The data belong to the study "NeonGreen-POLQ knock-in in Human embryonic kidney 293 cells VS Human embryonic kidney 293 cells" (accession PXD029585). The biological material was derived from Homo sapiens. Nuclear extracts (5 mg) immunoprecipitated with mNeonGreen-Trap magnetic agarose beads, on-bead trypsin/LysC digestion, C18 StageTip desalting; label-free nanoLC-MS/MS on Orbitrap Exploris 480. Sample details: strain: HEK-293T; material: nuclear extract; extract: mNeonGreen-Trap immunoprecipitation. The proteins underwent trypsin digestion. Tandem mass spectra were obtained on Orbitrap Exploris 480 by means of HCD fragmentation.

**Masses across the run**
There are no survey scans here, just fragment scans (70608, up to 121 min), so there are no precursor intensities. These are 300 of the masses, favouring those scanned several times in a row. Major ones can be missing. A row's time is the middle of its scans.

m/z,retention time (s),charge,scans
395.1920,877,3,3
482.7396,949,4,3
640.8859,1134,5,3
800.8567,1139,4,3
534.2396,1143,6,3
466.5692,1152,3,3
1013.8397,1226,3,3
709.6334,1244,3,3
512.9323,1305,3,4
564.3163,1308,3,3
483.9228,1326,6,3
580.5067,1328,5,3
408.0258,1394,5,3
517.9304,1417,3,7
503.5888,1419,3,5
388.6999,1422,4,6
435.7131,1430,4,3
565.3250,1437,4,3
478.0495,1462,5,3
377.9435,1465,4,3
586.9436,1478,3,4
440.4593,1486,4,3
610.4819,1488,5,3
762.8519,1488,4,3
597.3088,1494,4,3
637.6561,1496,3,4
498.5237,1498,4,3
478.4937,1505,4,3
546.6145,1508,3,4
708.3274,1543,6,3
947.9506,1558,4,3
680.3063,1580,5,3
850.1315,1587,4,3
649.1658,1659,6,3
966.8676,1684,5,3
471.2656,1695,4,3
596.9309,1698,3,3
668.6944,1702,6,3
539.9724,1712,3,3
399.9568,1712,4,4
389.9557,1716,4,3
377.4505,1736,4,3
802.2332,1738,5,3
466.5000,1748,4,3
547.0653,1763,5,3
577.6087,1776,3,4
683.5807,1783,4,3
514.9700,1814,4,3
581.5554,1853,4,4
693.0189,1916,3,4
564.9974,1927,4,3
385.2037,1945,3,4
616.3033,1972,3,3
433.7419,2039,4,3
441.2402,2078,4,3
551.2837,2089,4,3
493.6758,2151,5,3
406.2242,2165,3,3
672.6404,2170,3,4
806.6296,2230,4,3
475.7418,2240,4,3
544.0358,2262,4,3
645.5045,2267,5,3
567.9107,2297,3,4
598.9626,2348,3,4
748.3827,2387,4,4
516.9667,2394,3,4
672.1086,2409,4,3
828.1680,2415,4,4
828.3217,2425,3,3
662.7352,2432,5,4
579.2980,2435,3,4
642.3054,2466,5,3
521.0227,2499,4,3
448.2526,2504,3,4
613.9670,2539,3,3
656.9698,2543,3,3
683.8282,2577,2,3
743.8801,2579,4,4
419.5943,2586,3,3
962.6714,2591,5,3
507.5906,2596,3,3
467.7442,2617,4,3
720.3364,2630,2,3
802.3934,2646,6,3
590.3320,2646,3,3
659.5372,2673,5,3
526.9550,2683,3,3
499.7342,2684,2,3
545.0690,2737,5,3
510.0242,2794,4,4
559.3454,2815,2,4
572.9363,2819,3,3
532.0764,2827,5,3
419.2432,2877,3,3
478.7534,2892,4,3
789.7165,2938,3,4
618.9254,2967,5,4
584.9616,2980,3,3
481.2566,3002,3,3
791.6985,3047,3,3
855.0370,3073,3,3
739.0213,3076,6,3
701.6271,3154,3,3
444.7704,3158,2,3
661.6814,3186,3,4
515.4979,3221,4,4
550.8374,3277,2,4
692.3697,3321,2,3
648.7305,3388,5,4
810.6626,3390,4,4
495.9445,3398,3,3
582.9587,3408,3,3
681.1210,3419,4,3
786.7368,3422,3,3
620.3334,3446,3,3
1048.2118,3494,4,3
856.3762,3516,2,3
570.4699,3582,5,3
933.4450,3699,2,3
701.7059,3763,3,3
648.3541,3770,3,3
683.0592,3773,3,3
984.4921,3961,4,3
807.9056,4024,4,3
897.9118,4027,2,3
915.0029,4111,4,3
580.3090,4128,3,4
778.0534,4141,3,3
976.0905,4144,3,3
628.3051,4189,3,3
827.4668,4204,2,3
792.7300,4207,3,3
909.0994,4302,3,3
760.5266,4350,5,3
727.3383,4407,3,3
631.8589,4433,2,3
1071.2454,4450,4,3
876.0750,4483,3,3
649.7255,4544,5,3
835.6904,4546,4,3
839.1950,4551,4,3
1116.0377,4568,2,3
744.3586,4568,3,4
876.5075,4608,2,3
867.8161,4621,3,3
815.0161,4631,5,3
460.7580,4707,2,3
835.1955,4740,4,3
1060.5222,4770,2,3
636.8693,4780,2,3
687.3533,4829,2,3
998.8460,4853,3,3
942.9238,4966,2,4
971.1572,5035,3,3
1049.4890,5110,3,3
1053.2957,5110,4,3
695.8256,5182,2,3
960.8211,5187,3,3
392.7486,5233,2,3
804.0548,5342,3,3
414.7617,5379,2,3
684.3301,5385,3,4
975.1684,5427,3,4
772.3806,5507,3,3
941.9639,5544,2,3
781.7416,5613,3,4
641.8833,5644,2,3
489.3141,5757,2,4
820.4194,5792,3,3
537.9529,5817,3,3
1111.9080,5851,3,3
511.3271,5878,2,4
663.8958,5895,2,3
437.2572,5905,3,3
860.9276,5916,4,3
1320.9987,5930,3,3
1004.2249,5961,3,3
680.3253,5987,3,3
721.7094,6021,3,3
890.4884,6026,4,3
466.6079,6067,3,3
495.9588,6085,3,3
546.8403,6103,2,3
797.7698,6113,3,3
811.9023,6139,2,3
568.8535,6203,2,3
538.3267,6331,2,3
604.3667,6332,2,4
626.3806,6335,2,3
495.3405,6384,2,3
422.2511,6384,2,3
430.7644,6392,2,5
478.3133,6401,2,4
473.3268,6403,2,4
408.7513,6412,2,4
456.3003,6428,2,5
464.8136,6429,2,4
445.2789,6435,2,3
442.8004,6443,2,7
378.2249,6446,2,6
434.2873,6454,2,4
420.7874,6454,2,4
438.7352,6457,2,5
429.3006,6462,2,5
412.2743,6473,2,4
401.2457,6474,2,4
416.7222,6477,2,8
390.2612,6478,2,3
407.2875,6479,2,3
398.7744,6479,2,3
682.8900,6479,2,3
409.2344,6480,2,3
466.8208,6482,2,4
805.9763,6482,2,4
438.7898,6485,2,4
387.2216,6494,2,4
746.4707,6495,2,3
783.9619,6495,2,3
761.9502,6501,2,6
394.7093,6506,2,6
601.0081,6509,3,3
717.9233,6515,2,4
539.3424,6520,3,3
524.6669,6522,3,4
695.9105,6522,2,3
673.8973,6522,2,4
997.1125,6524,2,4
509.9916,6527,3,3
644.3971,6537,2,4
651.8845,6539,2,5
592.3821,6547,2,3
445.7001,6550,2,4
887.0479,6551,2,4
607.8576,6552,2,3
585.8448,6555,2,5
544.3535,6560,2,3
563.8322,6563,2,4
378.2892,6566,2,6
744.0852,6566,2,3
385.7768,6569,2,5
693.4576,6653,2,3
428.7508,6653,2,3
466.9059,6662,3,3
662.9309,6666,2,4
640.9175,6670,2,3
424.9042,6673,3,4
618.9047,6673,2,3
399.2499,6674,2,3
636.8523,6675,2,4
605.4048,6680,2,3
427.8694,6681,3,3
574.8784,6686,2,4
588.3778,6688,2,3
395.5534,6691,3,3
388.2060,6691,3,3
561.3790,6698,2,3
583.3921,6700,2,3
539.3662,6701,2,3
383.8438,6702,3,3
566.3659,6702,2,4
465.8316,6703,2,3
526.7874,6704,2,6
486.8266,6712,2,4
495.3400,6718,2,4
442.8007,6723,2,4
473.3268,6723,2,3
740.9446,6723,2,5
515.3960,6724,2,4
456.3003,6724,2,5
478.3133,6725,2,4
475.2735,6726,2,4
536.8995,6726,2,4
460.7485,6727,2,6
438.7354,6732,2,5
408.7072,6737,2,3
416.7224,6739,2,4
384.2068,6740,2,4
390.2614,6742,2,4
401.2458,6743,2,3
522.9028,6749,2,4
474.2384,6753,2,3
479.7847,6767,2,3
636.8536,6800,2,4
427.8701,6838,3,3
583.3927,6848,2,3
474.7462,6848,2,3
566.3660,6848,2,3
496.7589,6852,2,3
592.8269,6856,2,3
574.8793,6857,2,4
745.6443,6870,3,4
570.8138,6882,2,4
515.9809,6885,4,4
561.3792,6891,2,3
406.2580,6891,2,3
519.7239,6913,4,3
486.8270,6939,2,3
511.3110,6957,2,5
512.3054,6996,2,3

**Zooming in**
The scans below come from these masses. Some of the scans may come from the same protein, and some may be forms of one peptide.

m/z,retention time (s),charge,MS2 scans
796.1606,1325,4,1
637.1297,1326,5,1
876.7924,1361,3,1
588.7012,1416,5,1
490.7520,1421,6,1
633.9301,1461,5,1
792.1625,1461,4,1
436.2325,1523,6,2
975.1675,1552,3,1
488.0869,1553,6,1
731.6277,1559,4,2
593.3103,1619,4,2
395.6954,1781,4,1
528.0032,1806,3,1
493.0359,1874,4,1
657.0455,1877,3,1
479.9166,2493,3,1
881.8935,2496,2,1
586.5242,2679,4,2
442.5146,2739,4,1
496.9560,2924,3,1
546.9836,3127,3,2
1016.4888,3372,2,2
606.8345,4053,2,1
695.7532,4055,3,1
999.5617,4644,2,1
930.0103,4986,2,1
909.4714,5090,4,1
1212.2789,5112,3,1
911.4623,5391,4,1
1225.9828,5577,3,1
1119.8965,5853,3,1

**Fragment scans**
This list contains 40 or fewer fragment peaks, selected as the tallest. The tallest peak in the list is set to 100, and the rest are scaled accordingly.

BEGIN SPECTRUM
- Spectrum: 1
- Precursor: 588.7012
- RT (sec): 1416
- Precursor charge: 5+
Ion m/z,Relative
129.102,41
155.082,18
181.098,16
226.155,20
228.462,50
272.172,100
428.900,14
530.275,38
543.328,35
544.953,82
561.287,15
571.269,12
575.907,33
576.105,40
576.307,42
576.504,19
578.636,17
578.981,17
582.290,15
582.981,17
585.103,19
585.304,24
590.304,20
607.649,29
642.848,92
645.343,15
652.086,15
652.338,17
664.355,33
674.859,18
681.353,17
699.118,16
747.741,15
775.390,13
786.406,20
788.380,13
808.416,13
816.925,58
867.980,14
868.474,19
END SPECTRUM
Fragment ions: {"272.172": "y2 +PR", "530.275": "y10 2+", "642.848": "y12 2+ +PK", "428.900": "y12 3+", "816.925": "y16 2+", "544.953": "y16 3+", "578.636": "y17 3+ +T", "607.649": "y18 3+ +S", "645.343": "y19 3+ +L", "664.355": "y20 3+ +G", "808.416": "y16-NH3 2+", "181.098": "b2-CH4SO", "585.103": "prec-H2O 5+", "585.304": "prec-NH3 5+", "155.082": "int PG", "226.155": "int PK"}
Call: M(+15.99)PGGPKPGGGPGLSTPGGHPKPPHRGGGEPR 90%
Source protein: Splicing factor, proline- and glutamine-rich (SFPQ, P23246)

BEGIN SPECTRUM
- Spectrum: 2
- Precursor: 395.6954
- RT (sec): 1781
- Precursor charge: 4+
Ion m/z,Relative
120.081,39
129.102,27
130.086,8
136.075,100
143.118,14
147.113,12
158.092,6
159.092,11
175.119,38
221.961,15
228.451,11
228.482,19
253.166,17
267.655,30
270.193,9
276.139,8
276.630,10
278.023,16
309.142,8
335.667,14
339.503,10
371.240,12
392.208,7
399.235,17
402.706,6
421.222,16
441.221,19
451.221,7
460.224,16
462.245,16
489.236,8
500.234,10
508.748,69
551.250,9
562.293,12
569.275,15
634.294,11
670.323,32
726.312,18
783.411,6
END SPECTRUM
Fragment ions: {"175.119": "y1 +R", "441.221": "y3 +HE", "569.275": "y4 +Q", "670.323": "y5 +T", "335.667": "y5 2+", "783.411": "y6 +L", "392.208": "y6 2+", "634.294": "b6", "158.092": "y1-NH3", "276.139": "y4-H2O 2+", "276.630": "y4-NH3 2+", "508.748": "y8-NH3 2+", "120.081": "immonium F", "136.075": "immonium Y"}
Call: AFRDGSYLTQHER 99%
Source protein: Zinc finger protein 329 (ZNF329, Q86UD4)

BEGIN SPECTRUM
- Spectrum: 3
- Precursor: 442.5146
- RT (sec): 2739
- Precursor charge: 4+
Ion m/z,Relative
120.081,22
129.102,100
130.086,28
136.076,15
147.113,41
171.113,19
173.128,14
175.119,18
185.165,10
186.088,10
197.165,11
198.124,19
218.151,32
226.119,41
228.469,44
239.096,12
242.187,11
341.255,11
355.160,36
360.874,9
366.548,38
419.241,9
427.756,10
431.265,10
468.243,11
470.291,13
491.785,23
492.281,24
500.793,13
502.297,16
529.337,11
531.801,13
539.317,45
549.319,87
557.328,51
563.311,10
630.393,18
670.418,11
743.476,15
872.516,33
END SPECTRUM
Fragment ions: {"147.113": "y1 +K", "218.151": "y2 +A", "431.265": "y4 +NV", "502.297": "y5 +A", "630.393": "y6 +K", "743.476": "y7 +I", "872.516": "y8 +E", "500.793": "y9 2+ +Q", "549.319": "y10 2+ +P", "366.548": "y10 3+", "242.187": "b2 +KL", "341.255": "b3 +V", "470.291": "b4 +E", "557.328": "b5 +S", "670.418": "b6 +L", "129.102": "y1-H2O", "130.086": "y1-NH3", "427.756": "y8-H2O 2+", "491.785": "y9-H2O 2+", "492.281": "y9-NH3 2+", "539.317": "b5-H2O", "529.337": "a5", "171.113": "int VA", "186.088": "int AN", "198.124": "int PQ-CO", "226.119": "int PQ", "355.160": "int PQE", "468.243": "int LPQE"}
Call: KLVESLPQEIKANVAK 99%
Source protein: Large ribosomal subunit protein bL12m (MRPL12, P52815)

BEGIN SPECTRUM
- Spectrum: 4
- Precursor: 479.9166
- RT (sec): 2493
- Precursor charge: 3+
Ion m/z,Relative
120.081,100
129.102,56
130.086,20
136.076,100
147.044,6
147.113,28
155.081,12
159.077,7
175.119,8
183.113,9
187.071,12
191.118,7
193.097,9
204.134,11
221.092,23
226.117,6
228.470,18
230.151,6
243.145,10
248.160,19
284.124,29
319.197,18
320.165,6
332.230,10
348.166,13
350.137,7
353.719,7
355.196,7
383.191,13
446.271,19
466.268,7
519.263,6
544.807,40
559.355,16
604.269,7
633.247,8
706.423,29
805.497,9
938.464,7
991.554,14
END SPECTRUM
Fragment ions: {"147.113": "y1 +K", "204.134": "y2 +G", "332.230": "y3 +K", "446.271": "y4 +N", "559.355": "y5 +I", "706.423": "y6 +F", "353.719": "y6 2+", "805.497": "y7 +V", "991.554": "y9 +GE", "544.807": "y10 2+ +P", "221.092": "b2 +YG", "350.137": "b3 +E", "633.247": "b6 +PGE", "129.102": "y1-H2O", "130.086": "y1-NH3", "193.097": "a2", "155.081": "int PG", "159.077": "int GE-CO", "187.071": "int GE", "243.145": "int NK", "284.124": "int GEP", "383.191": "int PGEV", "120.081": "immonium F", "136.076": "immonium Y"}
Call: YGEPGEVFINKGK 99%
Source protein: Splicing factor, proline- and glutamine-rich (SFPQ, P23246)

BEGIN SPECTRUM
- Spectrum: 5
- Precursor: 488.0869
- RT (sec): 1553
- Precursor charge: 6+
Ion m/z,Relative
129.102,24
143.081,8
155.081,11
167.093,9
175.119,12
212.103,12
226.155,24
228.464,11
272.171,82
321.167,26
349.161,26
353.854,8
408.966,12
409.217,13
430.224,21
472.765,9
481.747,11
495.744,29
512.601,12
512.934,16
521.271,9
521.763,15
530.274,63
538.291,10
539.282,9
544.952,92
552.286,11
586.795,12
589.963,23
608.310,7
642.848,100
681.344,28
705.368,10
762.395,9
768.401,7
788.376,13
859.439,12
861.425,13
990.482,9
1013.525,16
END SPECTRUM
Against scan 1, the neutral mass is about 15.99 Da lighter. Shared peaks include scan 1's y2, y10 2+, y12 2+ and y16 3+.
Fragment ions: {"175.119": "y1 +R", "272.171": "y2 +P", "481.747": "y9 2+", "530.274": "y10 2+ +P", "353.854": "y10 3+", "642.848": "y12 2+ +PK", "768.401": "y15 2+ +GGH", "512.601": "y15 3+", "544.952": "y16 3+ +P", "990.482": "b12", "495.744": "b12 2+", "552.286": "b13 2+ +L", "521.271": "y10-H2O 2+", "521.763": "y10-NH3 2+", "586.795": "b14-H2O 2+", "155.081": "int PG", "212.103": "int PGG", "226.155": "int PK", "349.161": "int PGGH", "512.934": "y15 3+ iso1"}
Call: MPGGPKPGGGPGLSTPGGHPKPPHRGGGEPR 90%
Source protein: Splicing factor, proline- and glutamine-rich (SFPQ, P23246)

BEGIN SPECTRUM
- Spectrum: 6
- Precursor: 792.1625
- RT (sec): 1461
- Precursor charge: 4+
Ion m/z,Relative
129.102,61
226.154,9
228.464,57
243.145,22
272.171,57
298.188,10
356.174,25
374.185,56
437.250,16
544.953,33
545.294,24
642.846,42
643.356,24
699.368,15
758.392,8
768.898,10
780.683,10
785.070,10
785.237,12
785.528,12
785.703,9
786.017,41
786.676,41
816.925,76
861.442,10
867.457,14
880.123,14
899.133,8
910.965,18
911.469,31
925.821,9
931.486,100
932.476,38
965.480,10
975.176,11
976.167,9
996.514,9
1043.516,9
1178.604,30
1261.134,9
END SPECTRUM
Against scan 5, this peptide measures about 242.14 Da heavier. Shared peaks include scan 5's y2, y12 2+ and y16 3+.
Fragment ions: {"272.171": "y2 +PR", "642.846": "y12 2+", "816.925": "y16 2+", "544.953": "y16 3+", "867.457": "y17 2+ +T", "910.965": "y18 2+ +S", "1178.604": "y25 2+", "880.123": "y28 3+ +GPK", "899.133": "y29 3+ +G", "931.486": "y30 3+ +P", "243.145": "b3 +GGK", "374.185": "b4 +M", "965.480": "b32 3+", "356.174": "b4-H2O", "758.392": "b18-H2O 2+", "932.476": "b22-H2O 2+", "226.154": "int PK", "437.250": "int PGGPK", "545.294": "int PPHRG", "911.469": "y18 2+ iso1"}
Call: GGKMPGGPKPGGGPGLSTPGGHPKPPHRGGGEPR 90%
Source protein: Splicing factor, proline- and glutamine-rich (SFPQ, P23246)

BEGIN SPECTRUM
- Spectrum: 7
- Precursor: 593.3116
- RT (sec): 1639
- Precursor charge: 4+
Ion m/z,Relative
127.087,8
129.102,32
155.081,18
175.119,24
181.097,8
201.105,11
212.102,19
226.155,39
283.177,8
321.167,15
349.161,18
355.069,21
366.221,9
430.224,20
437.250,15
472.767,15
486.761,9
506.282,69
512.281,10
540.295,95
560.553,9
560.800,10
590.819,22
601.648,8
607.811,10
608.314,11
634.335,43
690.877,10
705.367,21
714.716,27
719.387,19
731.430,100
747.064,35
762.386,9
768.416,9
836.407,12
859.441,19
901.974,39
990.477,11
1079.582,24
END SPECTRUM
Against scan 5, the neutral mass is about 553.26 Da lighter. Recurring here: scan 5's b12 and y1. Moved by the same mass, divided by the ion's charge: that scan's y12 2+ to 366.221 (y6 2+ here).
Fragment ions: {"175.119": "y1 +R", "506.282": "y4 +PPH", "731.430": "y6 +PK", "366.221": "y6 2+", "1079.582": "y10", "540.295": "y10 2+", "590.819": "y11 2+ +T", "634.335": "y12 2+ +S", "690.877": "y13 2+ +L", "719.387": "y14 2+ +G", "512.281": "y15 3+ +P", "901.974": "y19 2+", "601.648": "y19 3+", "714.716": "y23 3+", "747.064": "y24 3+ +P", "560.553": "y24 4+", "836.407": "b10", "990.477": "b12 +PG", "201.105": "a2", "127.087": "int PG-CO", "155.081": "int PG", "212.102": "int PGG", "226.155": "int PK", "283.177": "int GPK", "349.161": "int PGGH", "437.250": "int PGGPK", "560.800": "y24 4+ iso1"}
Call: MPGGPKPGGGPGLSTPGGHPKPPHR 99%
Source protein: Splicing factor, proline- and glutamine-rich (SFPQ, P23246)

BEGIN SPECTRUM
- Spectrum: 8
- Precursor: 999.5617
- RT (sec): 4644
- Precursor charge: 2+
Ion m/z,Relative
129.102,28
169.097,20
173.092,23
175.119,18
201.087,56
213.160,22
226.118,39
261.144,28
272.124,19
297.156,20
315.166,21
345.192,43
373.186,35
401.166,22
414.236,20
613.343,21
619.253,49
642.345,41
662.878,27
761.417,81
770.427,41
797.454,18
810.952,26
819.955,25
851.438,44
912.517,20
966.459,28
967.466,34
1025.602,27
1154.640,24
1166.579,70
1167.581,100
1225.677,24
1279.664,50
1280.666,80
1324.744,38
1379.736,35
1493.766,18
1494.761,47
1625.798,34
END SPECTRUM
Fragment ions: {"261.144": "y2 +LE", "201.087": "b2 +AE", "272.124": "b3 +A", "401.166": "b4 +E", "642.345": "b6 +KI", "912.517": "b9 +KAA", "1025.602": "b10 +L", "1154.640": "b11 +E", "1225.677": "b12 +A", "613.343": "b12 2+", "1324.744": "b13 +V", "662.878": "b13 2+", "819.955": "b17 2+", "761.417": "b16-H2O 2+", "810.952": "b17-H2O 2+", "173.092": "a2", "315.166": "int VGGT"}
Call: AEAEKIKAALEAVGGTVVLE 99%
Source protein: Large ribosomal subunit protein bL12m (MRPL12, P52815)

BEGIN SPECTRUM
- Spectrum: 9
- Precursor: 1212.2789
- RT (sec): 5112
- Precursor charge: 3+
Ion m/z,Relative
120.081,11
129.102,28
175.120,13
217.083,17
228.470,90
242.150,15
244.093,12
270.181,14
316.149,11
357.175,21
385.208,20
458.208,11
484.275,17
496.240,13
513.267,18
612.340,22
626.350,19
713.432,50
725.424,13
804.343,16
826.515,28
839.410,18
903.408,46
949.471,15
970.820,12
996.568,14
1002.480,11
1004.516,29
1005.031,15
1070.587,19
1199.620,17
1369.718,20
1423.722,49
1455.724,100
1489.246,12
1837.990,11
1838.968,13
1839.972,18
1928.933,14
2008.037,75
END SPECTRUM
Fragment ions: {"175.120": "y1 +R", "713.432": "y6", "826.515": "y7 +I", "1070.587": "y9 +ED", "1199.620": "y10 +E", "1369.718": "y12 +AV", "1839.972": "y17", "2008.037": "y19 +PA", "1004.516": "y19 2+", "1455.724": "y29 2+", "242.150": "b2 +IQ", "357.175": "b3 +D", "513.267": "b5 +VG", "626.350": "b6 +L", "725.424": "b7 +V", "1423.722": "y29-CH4SO 2+", "496.240": "b5-NH3", "244.093": "int QD", "270.181": "int VGL", "385.208": "int DVGL"}
Call: IQDVGLVPMGGVM(+15.99)SGAVPAAAAQEAVEEDIPIAKER 55%; or IQDVGLVPM(+15.99)GGVMSGAVPAAAAQEAVEEDIPIAKER 35%
The peaks do not settle the modification site.
Source protein: Large ribosomal subunit protein bL12m (MRPL12, P52815)

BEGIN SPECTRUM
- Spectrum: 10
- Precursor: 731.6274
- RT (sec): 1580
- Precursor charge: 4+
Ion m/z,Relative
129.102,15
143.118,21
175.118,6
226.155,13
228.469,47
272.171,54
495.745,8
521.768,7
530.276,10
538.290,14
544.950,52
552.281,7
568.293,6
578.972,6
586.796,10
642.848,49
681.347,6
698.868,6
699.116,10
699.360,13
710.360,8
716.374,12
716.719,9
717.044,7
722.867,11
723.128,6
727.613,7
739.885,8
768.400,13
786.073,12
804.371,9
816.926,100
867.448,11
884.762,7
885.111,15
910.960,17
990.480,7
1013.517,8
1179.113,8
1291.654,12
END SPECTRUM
The same neutral mass as scan 5, at another charge and at about the same time. Recurring here: that scan's b12 2+, b13 2+, y1, y2, y10 2+, y12 2+, y15 2+ and y16 3+.
Fragment ions: {"175.118": "y1 +R", "272.171": "y2 +P", "530.276": "y10 2+", "642.848": "y12 2+ +PK", "739.885": "y14 2+ +GH", "768.400": "y15 2+ +G", "816.926": "y16 2+ +P", "544.950": "y16 3+", "867.448": "y17 2+ +T", "910.960": "y18 2+ +S", "786.073": "y25 3+", "698.868": "y30 4+", "568.293": "b6", "990.480": "b12", "495.745": "b12 2+", "552.281": "b13 2+ +L", "1291.654": "b15 +ST", "884.762": "b29 3+", "710.360": "y7-H2O", "521.768": "y10-NH3 2+", "586.796": "b14-H2O 2+", "226.155": "int PK", "699.116": "y30 4+ iso1"}
Call: MPGGPKPGGGPGLSTPGGHPKPPHRGGGEPR 90%
Source protein: Splicing factor, proline- and glutamine-rich (SFPQ, P23246)

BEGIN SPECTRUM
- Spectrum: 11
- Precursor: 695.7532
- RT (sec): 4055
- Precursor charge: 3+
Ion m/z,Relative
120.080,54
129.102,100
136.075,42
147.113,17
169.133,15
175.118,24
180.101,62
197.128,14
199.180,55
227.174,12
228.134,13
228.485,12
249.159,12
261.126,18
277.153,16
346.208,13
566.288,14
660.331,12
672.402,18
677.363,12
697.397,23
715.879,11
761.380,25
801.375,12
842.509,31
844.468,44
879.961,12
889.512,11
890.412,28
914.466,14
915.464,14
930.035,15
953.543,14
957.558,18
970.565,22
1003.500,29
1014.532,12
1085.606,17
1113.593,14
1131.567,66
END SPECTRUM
Fragment ions: {"147.113": "y1 +K", "346.208": "y3 +QA", "672.402": "y6 +NLV", "842.509": "y8 +GI", "970.565": "y9 +Q", "930.035": "y16 2+", "227.174": "b2 +LI", "129.102": "y1-H2O", "953.543": "y9-NH3", "169.133": "b3-H2O 2+", "199.180": "a2", "136.075": "immonium Y"}
Call: LIKEIKNYIQGINLVQAK 90%
Source protein: Large ribosomal subunit protein bL12m (MRPL12, P52815)

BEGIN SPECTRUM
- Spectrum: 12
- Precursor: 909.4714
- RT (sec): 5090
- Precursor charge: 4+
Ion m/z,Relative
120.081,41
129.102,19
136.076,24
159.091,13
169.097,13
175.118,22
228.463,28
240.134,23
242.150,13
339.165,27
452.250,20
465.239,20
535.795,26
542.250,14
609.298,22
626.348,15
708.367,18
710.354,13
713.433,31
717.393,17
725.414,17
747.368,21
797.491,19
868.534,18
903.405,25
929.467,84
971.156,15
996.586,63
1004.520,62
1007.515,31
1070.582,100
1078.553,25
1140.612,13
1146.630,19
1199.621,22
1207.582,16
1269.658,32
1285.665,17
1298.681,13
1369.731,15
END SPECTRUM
Fragment ions: {"175.118": "y1 +R", "713.433": "y6", "1070.582": "y9 +EDI", "535.795": "y9 2+", "1199.621": "y10 +E", "1298.681": "y11 +V", "1369.731": "y12 +A", "1004.520": "y19 2+", "242.150": "b2 +IQ", "626.348": "b6", "725.414": "b7 +V", "339.165": "b3-H2O", "240.134": "int PAA"}
Call: IQDVGLVPMGGVM(+15.99)SGAVPAAAAQEAVEEDIPIAKER 50%; or IQDVGLVPM(+15.99)GGVMSGAVPAAAAQEAVEEDIPIAKER 40%
The peaks do not settle the modification site.
Source protein: Large ribosomal subunit protein bL12m (MRPL12, P52815)
Looks chimeric with: SPTSVGAFPSTSAFGQEAGEIVNSGFGK/3 at m/z 910.44, with y6 609.298, y7 708.367, b8 747.368, y10 1007.515, y11 1078.553

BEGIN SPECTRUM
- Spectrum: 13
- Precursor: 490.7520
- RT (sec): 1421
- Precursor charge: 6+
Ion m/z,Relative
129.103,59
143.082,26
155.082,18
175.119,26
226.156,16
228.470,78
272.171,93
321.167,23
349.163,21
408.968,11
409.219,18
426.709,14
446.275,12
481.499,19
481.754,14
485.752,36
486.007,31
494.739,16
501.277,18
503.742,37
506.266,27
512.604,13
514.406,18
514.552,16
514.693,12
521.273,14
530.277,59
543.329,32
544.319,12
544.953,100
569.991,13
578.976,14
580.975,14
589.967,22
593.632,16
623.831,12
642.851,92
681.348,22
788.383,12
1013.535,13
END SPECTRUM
The same neutral mass as scan 1, at another charge and at about the same time. Recurring here: scan 1's y2, y10 2+, y12 2+ and y16 3+.
Fragment ions: {"175.119": "y1 +R", "272.171": "y2 +P", "481.754": "y9 2+", "530.277": "y10 2+ +P", "642.851": "y12 2+ +PK", "512.604": "y15 3+ +GGH", "544.953": "y16 3+ +P", "681.348": "b7", "426.709": "b10 2+ +GGG", "503.742": "b12 2+ +PG", "521.273": "y10-H2O 2+", "494.739": "b12-H2O 2+", "155.082": "int PG", "226.156": "int PK", "349.163": "int PGGH"}
Call: M(+15.99)PGGPKPGGGPGLSTPGGHPKPPHRGGGEPR 90%
Source protein: Splicing factor, proline- and glutamine-rich (SFPQ, P23246)

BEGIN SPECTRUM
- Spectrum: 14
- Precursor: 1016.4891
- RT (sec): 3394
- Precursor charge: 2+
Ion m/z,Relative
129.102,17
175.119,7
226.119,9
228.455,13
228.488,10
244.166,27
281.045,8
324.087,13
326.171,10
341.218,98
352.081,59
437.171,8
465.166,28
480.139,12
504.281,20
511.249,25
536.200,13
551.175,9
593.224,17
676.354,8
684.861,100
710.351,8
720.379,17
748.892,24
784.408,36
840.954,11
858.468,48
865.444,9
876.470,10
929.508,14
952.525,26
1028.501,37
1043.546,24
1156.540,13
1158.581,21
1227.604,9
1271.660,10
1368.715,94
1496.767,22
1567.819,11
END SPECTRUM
Fragment ions: {"244.166": "y2 +PK", "341.218": "y3 +P", "504.281": "y4 +Y", "858.468": "y7 +PKE", "929.508": "y8 +A", "1043.546": "y9 +N", "1158.581": "y10 +D", "1271.660": "y11 +L", "1368.715": "y12 +P", "684.861": "y12 2+", "720.379": "y13 2+ +A", "1496.767": "y14 +G", "748.892": "y14 2+", "1567.819": "y15 +A", "784.408": "y15 2+", "840.954": "y16 2+ +L", "876.470": "y17 2+ +A", "281.045": "b2 +C(+47.98)E", "352.081": "b3 +A", "465.166": "b4 +L", "536.200": "b5 +A", "593.224": "b6 +G", "129.102": "y1-H2O", "676.354": "y12-NH3 2+", "324.087": "a3", "437.171": "a4", "226.119": "int GAP", "326.171": "int PLD", "511.249": "int PLDNA"}
Call: C(+47.98)EALAGAPLDNAPKEYPPK 90%
Source protein: Large ribosomal subunit protein bL12m (MRPL12, P52815)

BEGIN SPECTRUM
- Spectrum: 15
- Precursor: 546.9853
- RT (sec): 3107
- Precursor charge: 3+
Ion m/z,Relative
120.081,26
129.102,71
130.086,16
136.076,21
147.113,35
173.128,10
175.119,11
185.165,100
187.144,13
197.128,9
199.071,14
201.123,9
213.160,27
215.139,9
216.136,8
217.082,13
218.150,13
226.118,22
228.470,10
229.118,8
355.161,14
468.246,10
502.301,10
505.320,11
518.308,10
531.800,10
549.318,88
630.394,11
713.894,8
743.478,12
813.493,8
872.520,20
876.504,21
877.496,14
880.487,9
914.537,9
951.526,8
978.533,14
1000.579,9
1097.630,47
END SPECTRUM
Relative to scan 3, this peptide measures about 128.10 Da lighter. Recurring here: scan 3's y1, y2, y5, y6, y7, y8 and y10 2+. Shifted by that mass: that scan's b3 to 213.160 (b2 here).
Fragment ions: {"147.113": "y1 +K", "218.150": "y2 +A", "216.136": "y4 2+ +NV", "502.301": "y5 +A", "630.394": "y6 +K", "743.478": "y7 +I", "872.520": "y8 +E", "1000.579": "y9 +Q", "1097.630": "y10 +P", "549.318": "y10 2+", "713.894": "y13 2+ +ESL", "213.160": "b2 +LV", "129.102": "y1-H2O", "130.086": "y1-NH3", "201.123": "y2-NH3", "185.165": "a2", "199.071": "int ES-H2O", "217.082": "int ES", "226.118": "int PQ", "229.118": "int VE", "355.161": "int PQE", "468.246": "int LPQE"}
Call: LVESLPQEIKANVAK 99%
Source protein: Large ribosomal subunit protein bL12m (MRPL12, P52815)

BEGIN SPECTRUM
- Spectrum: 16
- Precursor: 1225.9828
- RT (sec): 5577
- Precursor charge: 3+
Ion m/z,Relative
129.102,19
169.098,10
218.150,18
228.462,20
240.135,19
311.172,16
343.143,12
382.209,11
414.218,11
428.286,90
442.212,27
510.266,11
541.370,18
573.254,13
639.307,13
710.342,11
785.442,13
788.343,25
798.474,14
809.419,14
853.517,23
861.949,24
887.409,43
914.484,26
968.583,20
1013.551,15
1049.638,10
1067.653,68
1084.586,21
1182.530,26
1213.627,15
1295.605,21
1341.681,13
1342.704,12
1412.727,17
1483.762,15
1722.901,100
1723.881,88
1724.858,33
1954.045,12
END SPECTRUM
Fragment ions: {"218.150": "y2 +AK", "428.286": "y4 +PI", "541.370": "y5 +I", "785.442": "y7 +ED", "914.484": "y8 +E", "1013.551": "y9 +V", "1084.586": "y10 +A", "1213.627": "y11 +E", "1341.681": "y12 +Q", "1412.727": "y13 +A", "1483.762": "y14 +A", "1722.901": "y17 +PAA", "861.949": "y17 2+", "798.474": "b7", "968.583": "b9 +GL", "1067.653": "b10 +V", "1954.045": "b20", "129.102": "y1-H2O", "1049.638": "b10-H2O", "169.098": "int PA", "240.135": "int PAA", "311.172": "int PAAA", "343.143": "int PMGG", "382.209": "int PAAAA", "442.212": "int PMGGV", "510.266": "int PAAAAQ", "573.254": "int PMGGVM"}
Call: TLKIQDVGLVPMGGVMSGAVPAAAAQEAVEEDIPIAK 90%
Source protein: Large ribosomal subunit protein bL12m (MRPL12, P52815)

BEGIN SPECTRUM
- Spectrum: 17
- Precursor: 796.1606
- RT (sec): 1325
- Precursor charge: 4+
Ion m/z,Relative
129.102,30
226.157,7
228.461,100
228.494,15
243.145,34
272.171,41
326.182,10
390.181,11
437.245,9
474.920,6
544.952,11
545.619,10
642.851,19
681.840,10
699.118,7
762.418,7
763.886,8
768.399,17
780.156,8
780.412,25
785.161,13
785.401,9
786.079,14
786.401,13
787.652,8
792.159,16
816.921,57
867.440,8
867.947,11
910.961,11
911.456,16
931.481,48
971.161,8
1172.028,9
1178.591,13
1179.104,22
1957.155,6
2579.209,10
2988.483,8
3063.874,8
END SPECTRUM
Relative to scan 6, this peptide measures about 15.99 Da heavier. The peaks in common include that scan's y2, y12 2+, y16 2+, y16 3+, y17 2+, y18 2+, y25 2+ and y30 3+. Moved by the same mass: that scan's b4 to 390.181.
Fragment ions: {"272.171": "y2 +PR", "642.851": "y12 2+", "768.399": "y15 2+ +GGH", "816.921": "y16 2+ +P", "544.952": "y16 3+", "867.440": "y17 2+ +T", "910.961": "y18 2+ +S", "1178.591": "y25 2+", "786.079": "y25 3+", "931.481": "y30 3+", "243.145": "b3 +GGK", "390.181": "b4 +M(+15.99)", "326.182": "b4-CH4SO", "762.418": "b9-CH4SO", "780.156": "prec-CH4SO 4+", "780.412": "prec-CH4SO 4+ iso1", "867.947": "y17 2+ iso1", "911.456": "y18 2+ iso1"}
Call: GGKM(+15.99)PGGPKPGGGPGLSTPGGHPKPPHRGGGEPR 90%
Source protein: Splicing factor, proline- and glutamine-rich (SFPQ, P23246)

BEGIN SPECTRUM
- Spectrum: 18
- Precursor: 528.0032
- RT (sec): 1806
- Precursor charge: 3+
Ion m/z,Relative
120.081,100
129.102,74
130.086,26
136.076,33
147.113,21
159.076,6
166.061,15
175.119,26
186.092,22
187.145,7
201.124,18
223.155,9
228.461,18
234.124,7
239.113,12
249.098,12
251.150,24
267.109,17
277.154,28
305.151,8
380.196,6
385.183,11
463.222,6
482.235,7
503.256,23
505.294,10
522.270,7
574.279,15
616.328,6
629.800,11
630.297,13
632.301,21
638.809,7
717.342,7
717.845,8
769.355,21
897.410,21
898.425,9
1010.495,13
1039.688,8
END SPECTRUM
Fragment ions: {"147.113": "y1 +K", "187.145": "y3 2+ +LI", "1039.688": "y9", "129.102": "y1-H2O", "130.086": "y1-NH3"}
Call: LTEAKPVDKVKLIK 60%
Source protein: Large ribosomal subunit protein bL12m (MRPL12, P52815), if the peptide is right

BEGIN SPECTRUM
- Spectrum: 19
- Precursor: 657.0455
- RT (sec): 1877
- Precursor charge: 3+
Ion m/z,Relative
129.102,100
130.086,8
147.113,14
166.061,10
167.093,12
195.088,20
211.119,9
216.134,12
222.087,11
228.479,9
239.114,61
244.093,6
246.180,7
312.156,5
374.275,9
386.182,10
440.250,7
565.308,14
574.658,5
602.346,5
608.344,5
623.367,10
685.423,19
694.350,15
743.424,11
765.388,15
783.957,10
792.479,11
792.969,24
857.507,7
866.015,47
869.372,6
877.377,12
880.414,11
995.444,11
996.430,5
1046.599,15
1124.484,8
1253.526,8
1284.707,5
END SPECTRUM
Fragment ions: {"147.113": "y1 +K", "246.180": "y2 +V", "374.275": "y3 +K", "685.423": "y6 +PVD", "792.479": "y14 2+", "866.015": "y15 2+ +F", "623.367": "y16 3+ +H", "239.114": "b2 +TH", "386.182": "b3 +F", "1284.707": "b11", "129.102": "y1-H2O", "130.086": "y1-NH3", "783.957": "y14-NH3 2+", "857.507": "y15-NH3 2+", "211.119": "a2", "312.156": "int PVD", "440.250": "int KPVD"}
Call: THFTVRLTEAKPVDKVK 90%
Source protein: Large ribosomal subunit protein bL12m (MRPL12, P52815)

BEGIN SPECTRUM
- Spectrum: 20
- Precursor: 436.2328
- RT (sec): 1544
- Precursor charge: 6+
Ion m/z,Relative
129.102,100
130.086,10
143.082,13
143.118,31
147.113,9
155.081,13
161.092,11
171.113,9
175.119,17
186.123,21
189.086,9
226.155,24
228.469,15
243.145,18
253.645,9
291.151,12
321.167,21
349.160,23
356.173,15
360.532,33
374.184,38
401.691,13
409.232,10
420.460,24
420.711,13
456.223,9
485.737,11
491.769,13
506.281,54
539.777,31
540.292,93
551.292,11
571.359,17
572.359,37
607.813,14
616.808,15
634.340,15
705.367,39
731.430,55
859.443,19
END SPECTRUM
Against scan 7, this peptide measures about 242.14 Da heavier. Shared peaks include scan 7's y1, y4, y6, y10 2+ and y12 2+.
Fragment ions: {"175.119": "y1 +R", "409.232": "y3 +PH", "506.281": "y4 +P", "253.645": "y4 2+", "731.430": "y6 +PK", "491.769": "y9 2+ +GGH", "540.292": "y10 2+ +P", "360.532": "y10 3+", "634.340": "y12 2+ +ST", "243.145": "b3 +GGK", "374.184": "b4 +M", "539.777": "b13 2+", "616.808": "b15 2+ +PG", "356.173": "b4-H2O", "607.813": "b15-H2O 2+", "143.118": "int GL-CO", "155.081": "int PG", "161.092": "int ST-CO", "171.113": "int GL", "186.123": "int GK", "189.086": "int ST", "226.155": "int PK", "349.160": "int PGGH"}
Call: GGKMPGGPKPGGGPGLSTPGGHPKPPHR 90%
Source protein: Splicing factor, proline- and glutamine-rich (SFPQ, P23246)

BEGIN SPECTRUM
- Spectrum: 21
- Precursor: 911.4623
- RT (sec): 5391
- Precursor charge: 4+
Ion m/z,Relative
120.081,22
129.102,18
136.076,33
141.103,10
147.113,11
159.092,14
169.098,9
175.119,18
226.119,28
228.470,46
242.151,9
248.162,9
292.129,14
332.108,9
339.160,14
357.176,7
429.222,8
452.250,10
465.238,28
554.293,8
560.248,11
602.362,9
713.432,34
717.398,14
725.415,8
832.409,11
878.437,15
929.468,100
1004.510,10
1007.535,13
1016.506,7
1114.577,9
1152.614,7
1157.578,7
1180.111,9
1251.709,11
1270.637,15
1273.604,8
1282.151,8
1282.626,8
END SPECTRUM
Fragment ions: {"175.119": "y1 +R", "713.432": "y6", "1016.506": "y19 2+", "878.437": "y26 3+", "242.151": "b2 +IQ", "357.176": "b3 +D", "725.415": "b7", "339.160": "b3-H2O"}
Call: IQDVGLVPMGGVMSGAVPAAAAQEAVEEDIPIAKER with an aluminium ion in place of three protons (+23.958 Da) (unlocalised) 40%
Source protein: Large ribosomal subunit protein bL12m (MRPL12, P52815), if the peptide is right

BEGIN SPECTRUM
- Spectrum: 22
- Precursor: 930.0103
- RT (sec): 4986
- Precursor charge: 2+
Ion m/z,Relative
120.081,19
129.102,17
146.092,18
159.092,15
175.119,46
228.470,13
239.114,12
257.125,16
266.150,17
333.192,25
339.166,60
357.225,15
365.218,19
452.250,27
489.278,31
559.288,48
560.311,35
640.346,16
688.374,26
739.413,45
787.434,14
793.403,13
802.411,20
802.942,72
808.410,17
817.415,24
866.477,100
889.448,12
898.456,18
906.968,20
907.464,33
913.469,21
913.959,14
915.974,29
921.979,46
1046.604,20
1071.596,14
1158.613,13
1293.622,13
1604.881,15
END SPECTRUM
Fragment ions: {"175.119": "y1 +R", "560.311": "y6", "688.374": "y7 +Q", "817.415": "y8 +E", "357.225": "y3-H2O", "120.081": "immonium F"}
Call: FTRQLIVPSEQGGALSR 90%
Source protein: AP-3 complex subunit beta-2 (AP3B2, Q13367)

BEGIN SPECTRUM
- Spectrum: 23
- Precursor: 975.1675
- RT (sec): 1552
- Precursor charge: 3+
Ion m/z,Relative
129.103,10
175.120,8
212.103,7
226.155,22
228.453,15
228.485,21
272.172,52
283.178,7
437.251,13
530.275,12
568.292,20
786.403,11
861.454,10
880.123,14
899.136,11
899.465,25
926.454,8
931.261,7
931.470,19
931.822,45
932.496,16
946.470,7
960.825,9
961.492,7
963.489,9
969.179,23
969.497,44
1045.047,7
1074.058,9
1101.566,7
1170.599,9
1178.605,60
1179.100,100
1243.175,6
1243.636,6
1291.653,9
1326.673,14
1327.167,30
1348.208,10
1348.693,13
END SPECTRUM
Same neutral mass as scan 10, in a different charge state and at about the same time. The peaks in common include scan 10's b6, b15, y1, y2 and y10 2+.
Fragment ions: {"175.120": "y1 +R", "272.172": "y2 +P", "530.275": "y10 2+", "1101.566": "y23 2+", "1178.605": "y25 2+ +PG", "880.123": "y28 3+ +GPK", "1348.208": "y29 2+ +G", "899.136": "y29 3+", "568.292": "b6", "1291.653": "b15", "1326.673": "b29 2+", "1170.599": "y11-NH3", "969.179": "prec-H2O 3+", "969.497": "prec-NH3 3+", "212.103": "int PGG", "283.178": "int GPK", "437.251": "int PGGPK", "899.465": "y29 3+ iso1", "1179.100": "y25 2+ iso1", "1327.167": "b29 2+ iso1"}
Call: MPGGPKPGGGPGLSTPGGHPKPPHRGGGEPR 60%
Source protein: Splicing factor, proline- and glutamine-rich (SFPQ, P23246), if the peptide is right

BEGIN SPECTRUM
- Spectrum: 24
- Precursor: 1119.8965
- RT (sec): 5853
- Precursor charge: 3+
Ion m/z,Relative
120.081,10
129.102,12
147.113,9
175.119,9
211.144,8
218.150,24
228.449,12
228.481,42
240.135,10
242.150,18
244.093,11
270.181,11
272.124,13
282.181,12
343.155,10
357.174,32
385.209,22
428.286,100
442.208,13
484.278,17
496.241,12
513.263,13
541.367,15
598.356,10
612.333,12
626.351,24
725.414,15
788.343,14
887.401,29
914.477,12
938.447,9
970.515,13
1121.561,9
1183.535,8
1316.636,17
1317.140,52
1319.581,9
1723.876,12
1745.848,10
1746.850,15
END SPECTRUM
Fragment ions: {"147.113": "y1 +K", "218.150": "y2 +A", "428.286": "y4 +PI", "541.367": "y5 +I", "938.447": "y8 +E(+23.96)ED", "1746.850": "y17", "1317.140": "y27 2+", "242.150": "b2 +IQ", "357.174": "b3 +D", "513.263": "b5 +VG", "626.351": "b6 +L", "725.414": "b7 +V", "129.102": "y1-H2O", "496.241": "b5-NH3", "598.356": "a6", "211.144": "int IP", "240.135": "int PAA", "244.093": "int QD", "270.181": "int VGL", "272.124": "int DVG", "282.181": "int PIA", "385.209": "int DVGL", "442.208": "int PMGGV"}
Call: IQDVGLVPMGGVMSGAVPAAAAQEAVEEDIPIAK with an aluminium ion in place of three protons (+23.958 Da) (unlocalised) 40%
Source protein: Large ribosomal subunit protein bL12m (MRPL12, P52815), if the peptide is right

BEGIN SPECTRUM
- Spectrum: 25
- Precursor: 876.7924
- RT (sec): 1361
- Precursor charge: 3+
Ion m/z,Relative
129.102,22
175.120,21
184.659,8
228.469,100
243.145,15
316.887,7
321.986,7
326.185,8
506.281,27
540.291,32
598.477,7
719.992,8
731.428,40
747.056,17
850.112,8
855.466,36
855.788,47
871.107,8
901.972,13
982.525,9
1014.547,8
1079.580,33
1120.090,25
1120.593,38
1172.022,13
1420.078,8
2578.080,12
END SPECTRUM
Relative to scan 20, the neutral mass is about 16.00 Da heavier. The peaks in common include that scan's b3, y1, y4, y6 and y10 2+.
Fragment ions: {"175.120": "y1 +R", "506.281": "y4 +PPH", "731.428": "y6 +PK", "982.525": "y9 +GGH", "1079.580": "y10 +P", "540.291": "y10 2+", "901.972": "y19 2+", "1014.547": "y21 2+ +PK", "1120.090": "y24 2+ +PGG", "243.145": "b3 +GGK", "871.107": "prec-NH3 3+", "1120.593": "y24 2+ iso1"}
Call: GGKM(+15.99)PGGPKPGGGPGLSTPGGHPKPPHR 90%
Source protein: Splicing factor, proline- and glutamine-rich (SFPQ, P23246)

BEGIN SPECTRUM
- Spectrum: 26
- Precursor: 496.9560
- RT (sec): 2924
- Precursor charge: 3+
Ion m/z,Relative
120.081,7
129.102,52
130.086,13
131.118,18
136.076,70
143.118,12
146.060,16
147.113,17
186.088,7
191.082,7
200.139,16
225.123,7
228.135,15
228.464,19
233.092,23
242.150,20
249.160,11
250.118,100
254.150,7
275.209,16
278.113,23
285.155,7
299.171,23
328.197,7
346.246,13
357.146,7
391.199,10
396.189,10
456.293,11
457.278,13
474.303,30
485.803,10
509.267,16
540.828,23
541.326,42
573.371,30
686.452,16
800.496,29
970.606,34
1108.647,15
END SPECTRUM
Fragment ions: {"147.113": "y1 +K", "275.209": "y2 +K", "346.246": "y3 +A", "474.303": "y4 +Q", "573.371": "y5 +V", "686.452": "y6 +L", "800.496": "y7 +N", "970.606": "y9 +GI", "485.803": "y9 2+", "278.113": "b2 +NY", "391.199": "b3 +I", "129.102": "y1-H2O", "130.086": "y1-NH3", "456.293": "y4-H2O", "457.278": "y4-NH3", "541.326": "y10-NH3 2+", "250.118": "a2", "186.088": "int QG", "200.139": "int AK", "228.135": "int IN", "242.150": "int IQ", "285.155": "int GIN", "299.171": "int IQG", "328.197": "int QAK", "136.076": "immonium Y"}
Call: NYIQGINLVQAKK 99%
Source protein: Large ribosomal subunit protein bL12m (MRPL12, P52815)

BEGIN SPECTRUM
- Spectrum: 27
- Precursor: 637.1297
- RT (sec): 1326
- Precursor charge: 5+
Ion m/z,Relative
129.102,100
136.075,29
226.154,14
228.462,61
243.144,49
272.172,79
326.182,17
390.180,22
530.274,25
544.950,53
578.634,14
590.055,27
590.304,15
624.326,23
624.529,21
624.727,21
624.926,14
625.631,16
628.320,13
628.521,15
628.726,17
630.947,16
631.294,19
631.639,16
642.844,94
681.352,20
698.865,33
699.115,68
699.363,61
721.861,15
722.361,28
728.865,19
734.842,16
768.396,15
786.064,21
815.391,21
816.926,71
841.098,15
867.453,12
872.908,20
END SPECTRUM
Same neutral mass as scan 17, in a different charge state and at about the same time. The peaks in common include scan 17's b4, y2, y12 2+, y15 2+, y16 2+, y16 3+, y17 2+ and y25 3+.
Fragment ions: {"272.172": "y2 +PR", "530.274": "y10 2+", "642.844": "y12 2+ +PK", "768.396": "y15 2+ +GGH", "816.926": "y16 2+ +P", "544.950": "y16 3+", "867.453": "y17 2+ +T", "578.634": "y17 3+", "786.064": "y25 3+", "243.144": "b3 +GGK", "390.180": "b4 +M(+15.99)", "681.352": "b16 2+", "326.182": "b4-CH4SO", "815.391": "b19-NH3 2+", "624.326": "prec-CH4SO 5+", "226.154": "int PK", "624.529": "prec-CH4SO 5+ iso1", "624.727": "prec-CH4SO 5+ iso2", "624.926": "prec-CH4SO 5+ iso3"}
Call: GGKM(+15.99)PGGPKPGGGPGLSTPGGHPKPPHRGGGEPR 90%
Source protein: Splicing factor, proline- and glutamine-rich (SFPQ, P23246)

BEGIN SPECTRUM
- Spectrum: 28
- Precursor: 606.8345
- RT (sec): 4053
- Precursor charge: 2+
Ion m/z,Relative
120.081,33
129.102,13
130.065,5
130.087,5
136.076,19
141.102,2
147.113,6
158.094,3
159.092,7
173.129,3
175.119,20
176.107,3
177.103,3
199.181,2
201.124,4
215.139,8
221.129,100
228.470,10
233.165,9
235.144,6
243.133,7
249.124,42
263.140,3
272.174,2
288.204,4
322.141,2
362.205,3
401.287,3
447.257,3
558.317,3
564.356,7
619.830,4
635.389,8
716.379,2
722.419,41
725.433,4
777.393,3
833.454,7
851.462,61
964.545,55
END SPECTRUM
Fragment ions: {"175.119": "y1 +R", "288.204": "y2 +I", "401.287": "y3 +L", "564.356": "y4 +Y", "635.389": "y5 +A", "722.419": "y6 +S", "851.462": "y7 +E", "964.545": "y8 +I", "249.124": "b2 +TF", "362.205": "b3 +I", "158.094": "y1-NH3", "833.454": "y7-H2O", "221.129": "a2", "215.139": "int IE-CO", "243.133": "int IE", "322.141": "int SAY", "120.081": "immonium F", "136.076": "immonium Y"}
Call: TFIESAYLIR 99%
Source protein: Zinc finger protein 329 (ZNF329, Q86UD4)

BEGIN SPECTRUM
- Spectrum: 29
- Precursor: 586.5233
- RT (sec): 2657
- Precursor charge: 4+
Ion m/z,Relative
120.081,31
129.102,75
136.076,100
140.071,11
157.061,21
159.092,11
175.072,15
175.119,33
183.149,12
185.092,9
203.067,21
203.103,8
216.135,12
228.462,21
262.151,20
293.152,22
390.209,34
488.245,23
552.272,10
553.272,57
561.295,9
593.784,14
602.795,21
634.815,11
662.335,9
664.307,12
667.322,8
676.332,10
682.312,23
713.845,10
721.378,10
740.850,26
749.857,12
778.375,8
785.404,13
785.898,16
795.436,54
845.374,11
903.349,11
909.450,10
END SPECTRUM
Fragment ions: {"175.119": "y1 +R", "390.209": "y3 +SQ", "553.272": "y4 +Y", "682.312": "y5 +E", "845.374": "y6 +Y", "749.857": "b13 2+", "664.307": "y5-H2O", "909.450": "b8-H2O", "552.272": "b10-H2O 2+", "602.795": "b11-H2O 2+", "676.332": "b12-H2O 2+", "740.850": "b13-H2O 2+", "203.103": "a2", "120.081": "immonium F", "136.076": "immonium Y"}
Call: ETPPRFAQHGTFEYEYSQR 90%
Source protein: Splicing factor, proline- and glutamine-rich (SFPQ, P23246)

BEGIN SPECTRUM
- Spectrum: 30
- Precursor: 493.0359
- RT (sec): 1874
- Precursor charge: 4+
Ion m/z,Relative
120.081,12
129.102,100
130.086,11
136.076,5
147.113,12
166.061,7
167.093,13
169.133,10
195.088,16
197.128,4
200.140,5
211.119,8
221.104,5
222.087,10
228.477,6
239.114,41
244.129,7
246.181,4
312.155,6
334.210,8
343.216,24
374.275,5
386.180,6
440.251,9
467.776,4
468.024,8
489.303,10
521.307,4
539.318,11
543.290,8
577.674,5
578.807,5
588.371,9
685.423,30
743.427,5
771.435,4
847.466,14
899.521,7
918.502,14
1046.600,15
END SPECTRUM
Same neutral mass as scan 19, at another charge and at about the same time. The peaks in common include that scan's b2, b3, y1, y2, y3 and y6.
Fragment ions: {"147.113": "y1 +K", "246.181": "y2 +V", "374.275": "y3 +K", "489.303": "y4 +D", "588.371": "y5 +V", "685.423": "y6 +P", "343.216": "y6 2+", "577.674": "y15 3+", "467.776": "y16 4+ +H", "239.114": "b2 +TH", "386.180": "b3 +F", "543.290": "b9 2+", "578.807": "b10 2+ +A", "129.102": "y1-H2O", "130.086": "y1-NH3", "334.210": "y6-H2O 2+", "221.104": "b2-H2O", "211.119": "a2", "169.133": "int PV-CO", "197.128": "int PV", "200.140": "int AK", "244.129": "int DK", "312.155": "int PVD", "440.251": "int KPVD", "539.318": "int PVDKV", "120.081": "immonium F", "468.024": "y16 4+ iso1"}
Call: THFTVRLTEAKPVDKVK 99%
Source protein: Large ribosomal subunit protein bL12m (MRPL12, P52815)

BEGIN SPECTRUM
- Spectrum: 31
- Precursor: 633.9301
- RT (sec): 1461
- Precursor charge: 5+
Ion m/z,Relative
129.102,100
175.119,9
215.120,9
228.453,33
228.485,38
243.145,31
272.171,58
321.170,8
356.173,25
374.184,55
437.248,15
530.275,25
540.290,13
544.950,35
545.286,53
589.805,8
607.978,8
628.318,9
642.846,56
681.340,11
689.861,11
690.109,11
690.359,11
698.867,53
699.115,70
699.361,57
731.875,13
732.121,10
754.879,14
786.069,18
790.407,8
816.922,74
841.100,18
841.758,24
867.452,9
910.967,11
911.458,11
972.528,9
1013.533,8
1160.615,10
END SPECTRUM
The same neutral mass as scan 6, in a different charge state and at about the same time. The peaks in common include that scan's b3, b4, y2, y12 2+, y16 2+, y16 3+, y17 2+ and y18 2+.
Fragment ions: {"175.119": "y1 +R", "272.171": "y2 +P", "530.275": "y10 2+", "642.846": "y12 2+ +PK", "816.922": "y16 2+", "544.950": "y16 3+", "867.452": "y17 2+ +T", "910.967": "y18 2+ +S", "786.069": "y25 3+", "243.145": "b3 +GGK", "374.184": "b4 +M", "356.173": "b4-H2O", "437.248": "int PGGPK", "545.286": "y16 3+ iso1"}
Call: GGKMPGGPKPGGGPGLSTPGGHPKPPHRGGGEPR 90%
Source protein: Splicing factor, proline- and glutamine-rich (SFPQ, P23246)

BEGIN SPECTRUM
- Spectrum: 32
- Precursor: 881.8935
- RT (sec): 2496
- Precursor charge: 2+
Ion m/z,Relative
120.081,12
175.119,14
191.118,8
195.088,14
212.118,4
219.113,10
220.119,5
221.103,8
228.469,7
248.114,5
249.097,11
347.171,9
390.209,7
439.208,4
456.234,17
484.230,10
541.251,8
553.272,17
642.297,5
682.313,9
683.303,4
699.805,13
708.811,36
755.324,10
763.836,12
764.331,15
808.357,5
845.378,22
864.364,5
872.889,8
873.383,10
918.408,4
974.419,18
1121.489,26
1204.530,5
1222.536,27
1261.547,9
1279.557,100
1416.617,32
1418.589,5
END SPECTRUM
Relative to scan 29, the neutral mass is about 580.29 Da lighter. Shared peaks include that scan's y1, y3, y4, y5 and y6.
Fragment ions: {"175.119": "y1 +R", "390.209": "y3 +SQ", "553.272": "y4 +Y", "682.313": "y5 +E", "845.378": "y6 +Y", "974.419": "y7 +E", "1121.489": "y8 +F", "1222.536": "y9 +T", "1279.557": "y10 +G", "1416.617": "y11 +H", "708.811": "y11 2+", "808.357": "y13 2+ +AQ", "219.113": "b2 +FA", "347.171": "b3 +Q", "484.230": "b4 +H", "541.251": "b5 +G", "642.297": "b6 +T", "918.408": "b8 +FE", "1204.530": "y9-H2O", "1261.547": "y10-H2O", "699.805": "y11-H2O 2+", "763.836": "y12-H2O 2+", "764.331": "y12-NH3 2+", "191.118": "a2", "456.234": "a4", "872.889": "prec-H2O 2+", "873.383": "prec-NH3 2+", "195.088": "int HG", "120.081": "immonium F"}
Call: FAQHGTFEYEYSQR 99%
Source protein: Splicing factor, proline- and glutamine-rich (SFPQ, P23246)

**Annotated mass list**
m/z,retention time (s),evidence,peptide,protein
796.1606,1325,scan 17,GGKM(+15.99)PGGPKPGGGPGLSTPGGHPKPPHRGGGEPR,SFPQ
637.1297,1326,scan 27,GGKM(+15.99)PGGPKPGGGPGLSTPGGHPKPPHRGGGEPR,SFPQ
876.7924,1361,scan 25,GGKM(+15.99)PGGPKPGGGPGLSTPGGHPKPPHR,SFPQ
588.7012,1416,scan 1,M(+15.99)PGGPKPGGGPGLSTPGGHPKPPHRGGGEPR,SFPQ
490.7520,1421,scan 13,M(+15.99)PGGPKPGGGPGLSTPGGHPKPPHRGGGEPR,SFPQ
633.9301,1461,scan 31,GGKMPGGPKPGGGPGLSTPGGHPKPPHRGGGEPR,SFPQ
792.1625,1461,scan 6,GGKMPGGPKPGGGPGLSTPGGHPKPPHRGGGEPR,SFPQ
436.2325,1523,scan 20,GGKMPGGPKPGGGPGLSTPGGHPKPPHR,SFPQ
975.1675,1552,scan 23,MPGGPKPGGGPGLSTPGGHPKPPHRGGGEPR (uncertain),"SFPQ, if the peptide is right"
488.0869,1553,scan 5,MPGGPKPGGGPGLSTPGGHPKPPHRGGGEPR,SFPQ
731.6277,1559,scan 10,MPGGPKPGGGPGLSTPGGHPKPPHRGGGEPR,SFPQ
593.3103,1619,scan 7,MPGGPKPGGGPGLSTPGGHPKPPHR,SFPQ
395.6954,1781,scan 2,AFRDGSYLTQHER,ZNF329
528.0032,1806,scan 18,LTEAKPVDKVKLIK (uncertain),"MRPL12, if the peptide is right"
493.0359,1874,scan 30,THFTVRLTEAKPVDKVK,MRPL12
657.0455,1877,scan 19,THFTVRLTEAKPVDKVK,MRPL12
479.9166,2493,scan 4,YGEPGEVFINKGK,SFPQ
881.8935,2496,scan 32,FAQHGTFEYEYSQR,SFPQ
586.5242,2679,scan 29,ETPPRFAQHGTFEYEYSQR,SFPQ
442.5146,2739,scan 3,KLVESLPQEIKANVAK,MRPL12
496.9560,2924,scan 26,NYIQGINLVQAKK,MRPL12
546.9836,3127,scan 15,LVESLPQEIKANVAK,MRPL12
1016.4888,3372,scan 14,C(+47.98)EALAGAPLDNAPKEYPPK,MRPL12
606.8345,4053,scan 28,TFIESAYLIR,ZNF329
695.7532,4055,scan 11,LIKEIKNYIQGINLVQAK,MRPL12
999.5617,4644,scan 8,AEAEKIKAALEAVGGTVVLE,MRPL12
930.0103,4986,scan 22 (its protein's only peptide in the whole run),FTRQLIVPSEQGGALSR,AP3B2 (rests on one peptide)
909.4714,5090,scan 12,IQDVGLVPMGGVM(+15.99)SGAVPAAAAQEAVEEDIPIAKER (site uncertain),MRPL12
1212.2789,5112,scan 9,IQDVGLVPMGGVM(+15.99)SGAVPAAAAQEAVEEDIPIAKER (site uncertain),MRPL12
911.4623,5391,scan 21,"IQDVGLVPMGGVMSGAVPAAAAQEAVEEDIPIAKER plus an aluminium ion in place of three protons (+23.958 Da), site not determined (only a guess)","MRPL12, if the peptide is right"
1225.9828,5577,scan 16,TLKIQDVGLVPMGGVMSGAVPAAAAQEAVEEDIPIAK,MRPL12
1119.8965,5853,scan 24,IQDVGLVPMGGVMSGAVPAAAAQEAVEEDIPIAK with an aluminium ion in place of three protons (+23.958 Da); the site is not settled (only a guess),"MRPL12, if the peptide is right"

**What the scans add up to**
- Scans 1, 4, 5, 6, 7, 10, 13, 17, 20, 25, 27, 29, 31 and 32: 7 peptides of Splicing factor, proline- and glutamine-rich (SFPQ, P23246). These scans cover residues 209-242, 320-332 and 475-493 of its 707 residues. Scan 23 may belong here too.
- Scans 2 and 28: 2 peptides of Zinc finger protein 329 (ZNF329, Q86UD4). These scans cover residues 351-363 and 407-416 of its 541 residues.
- Scans 3, 8, 9, 11, 12, 14, 15, 16, 19, 26 and 30: 9 peptides of Large ribosomal subunit protein bL12m (MRPL12, P52815). These scans cover residues 45-63 and 89-198 of its 198 residues. Scans 18, 21 and 24 may belong here too.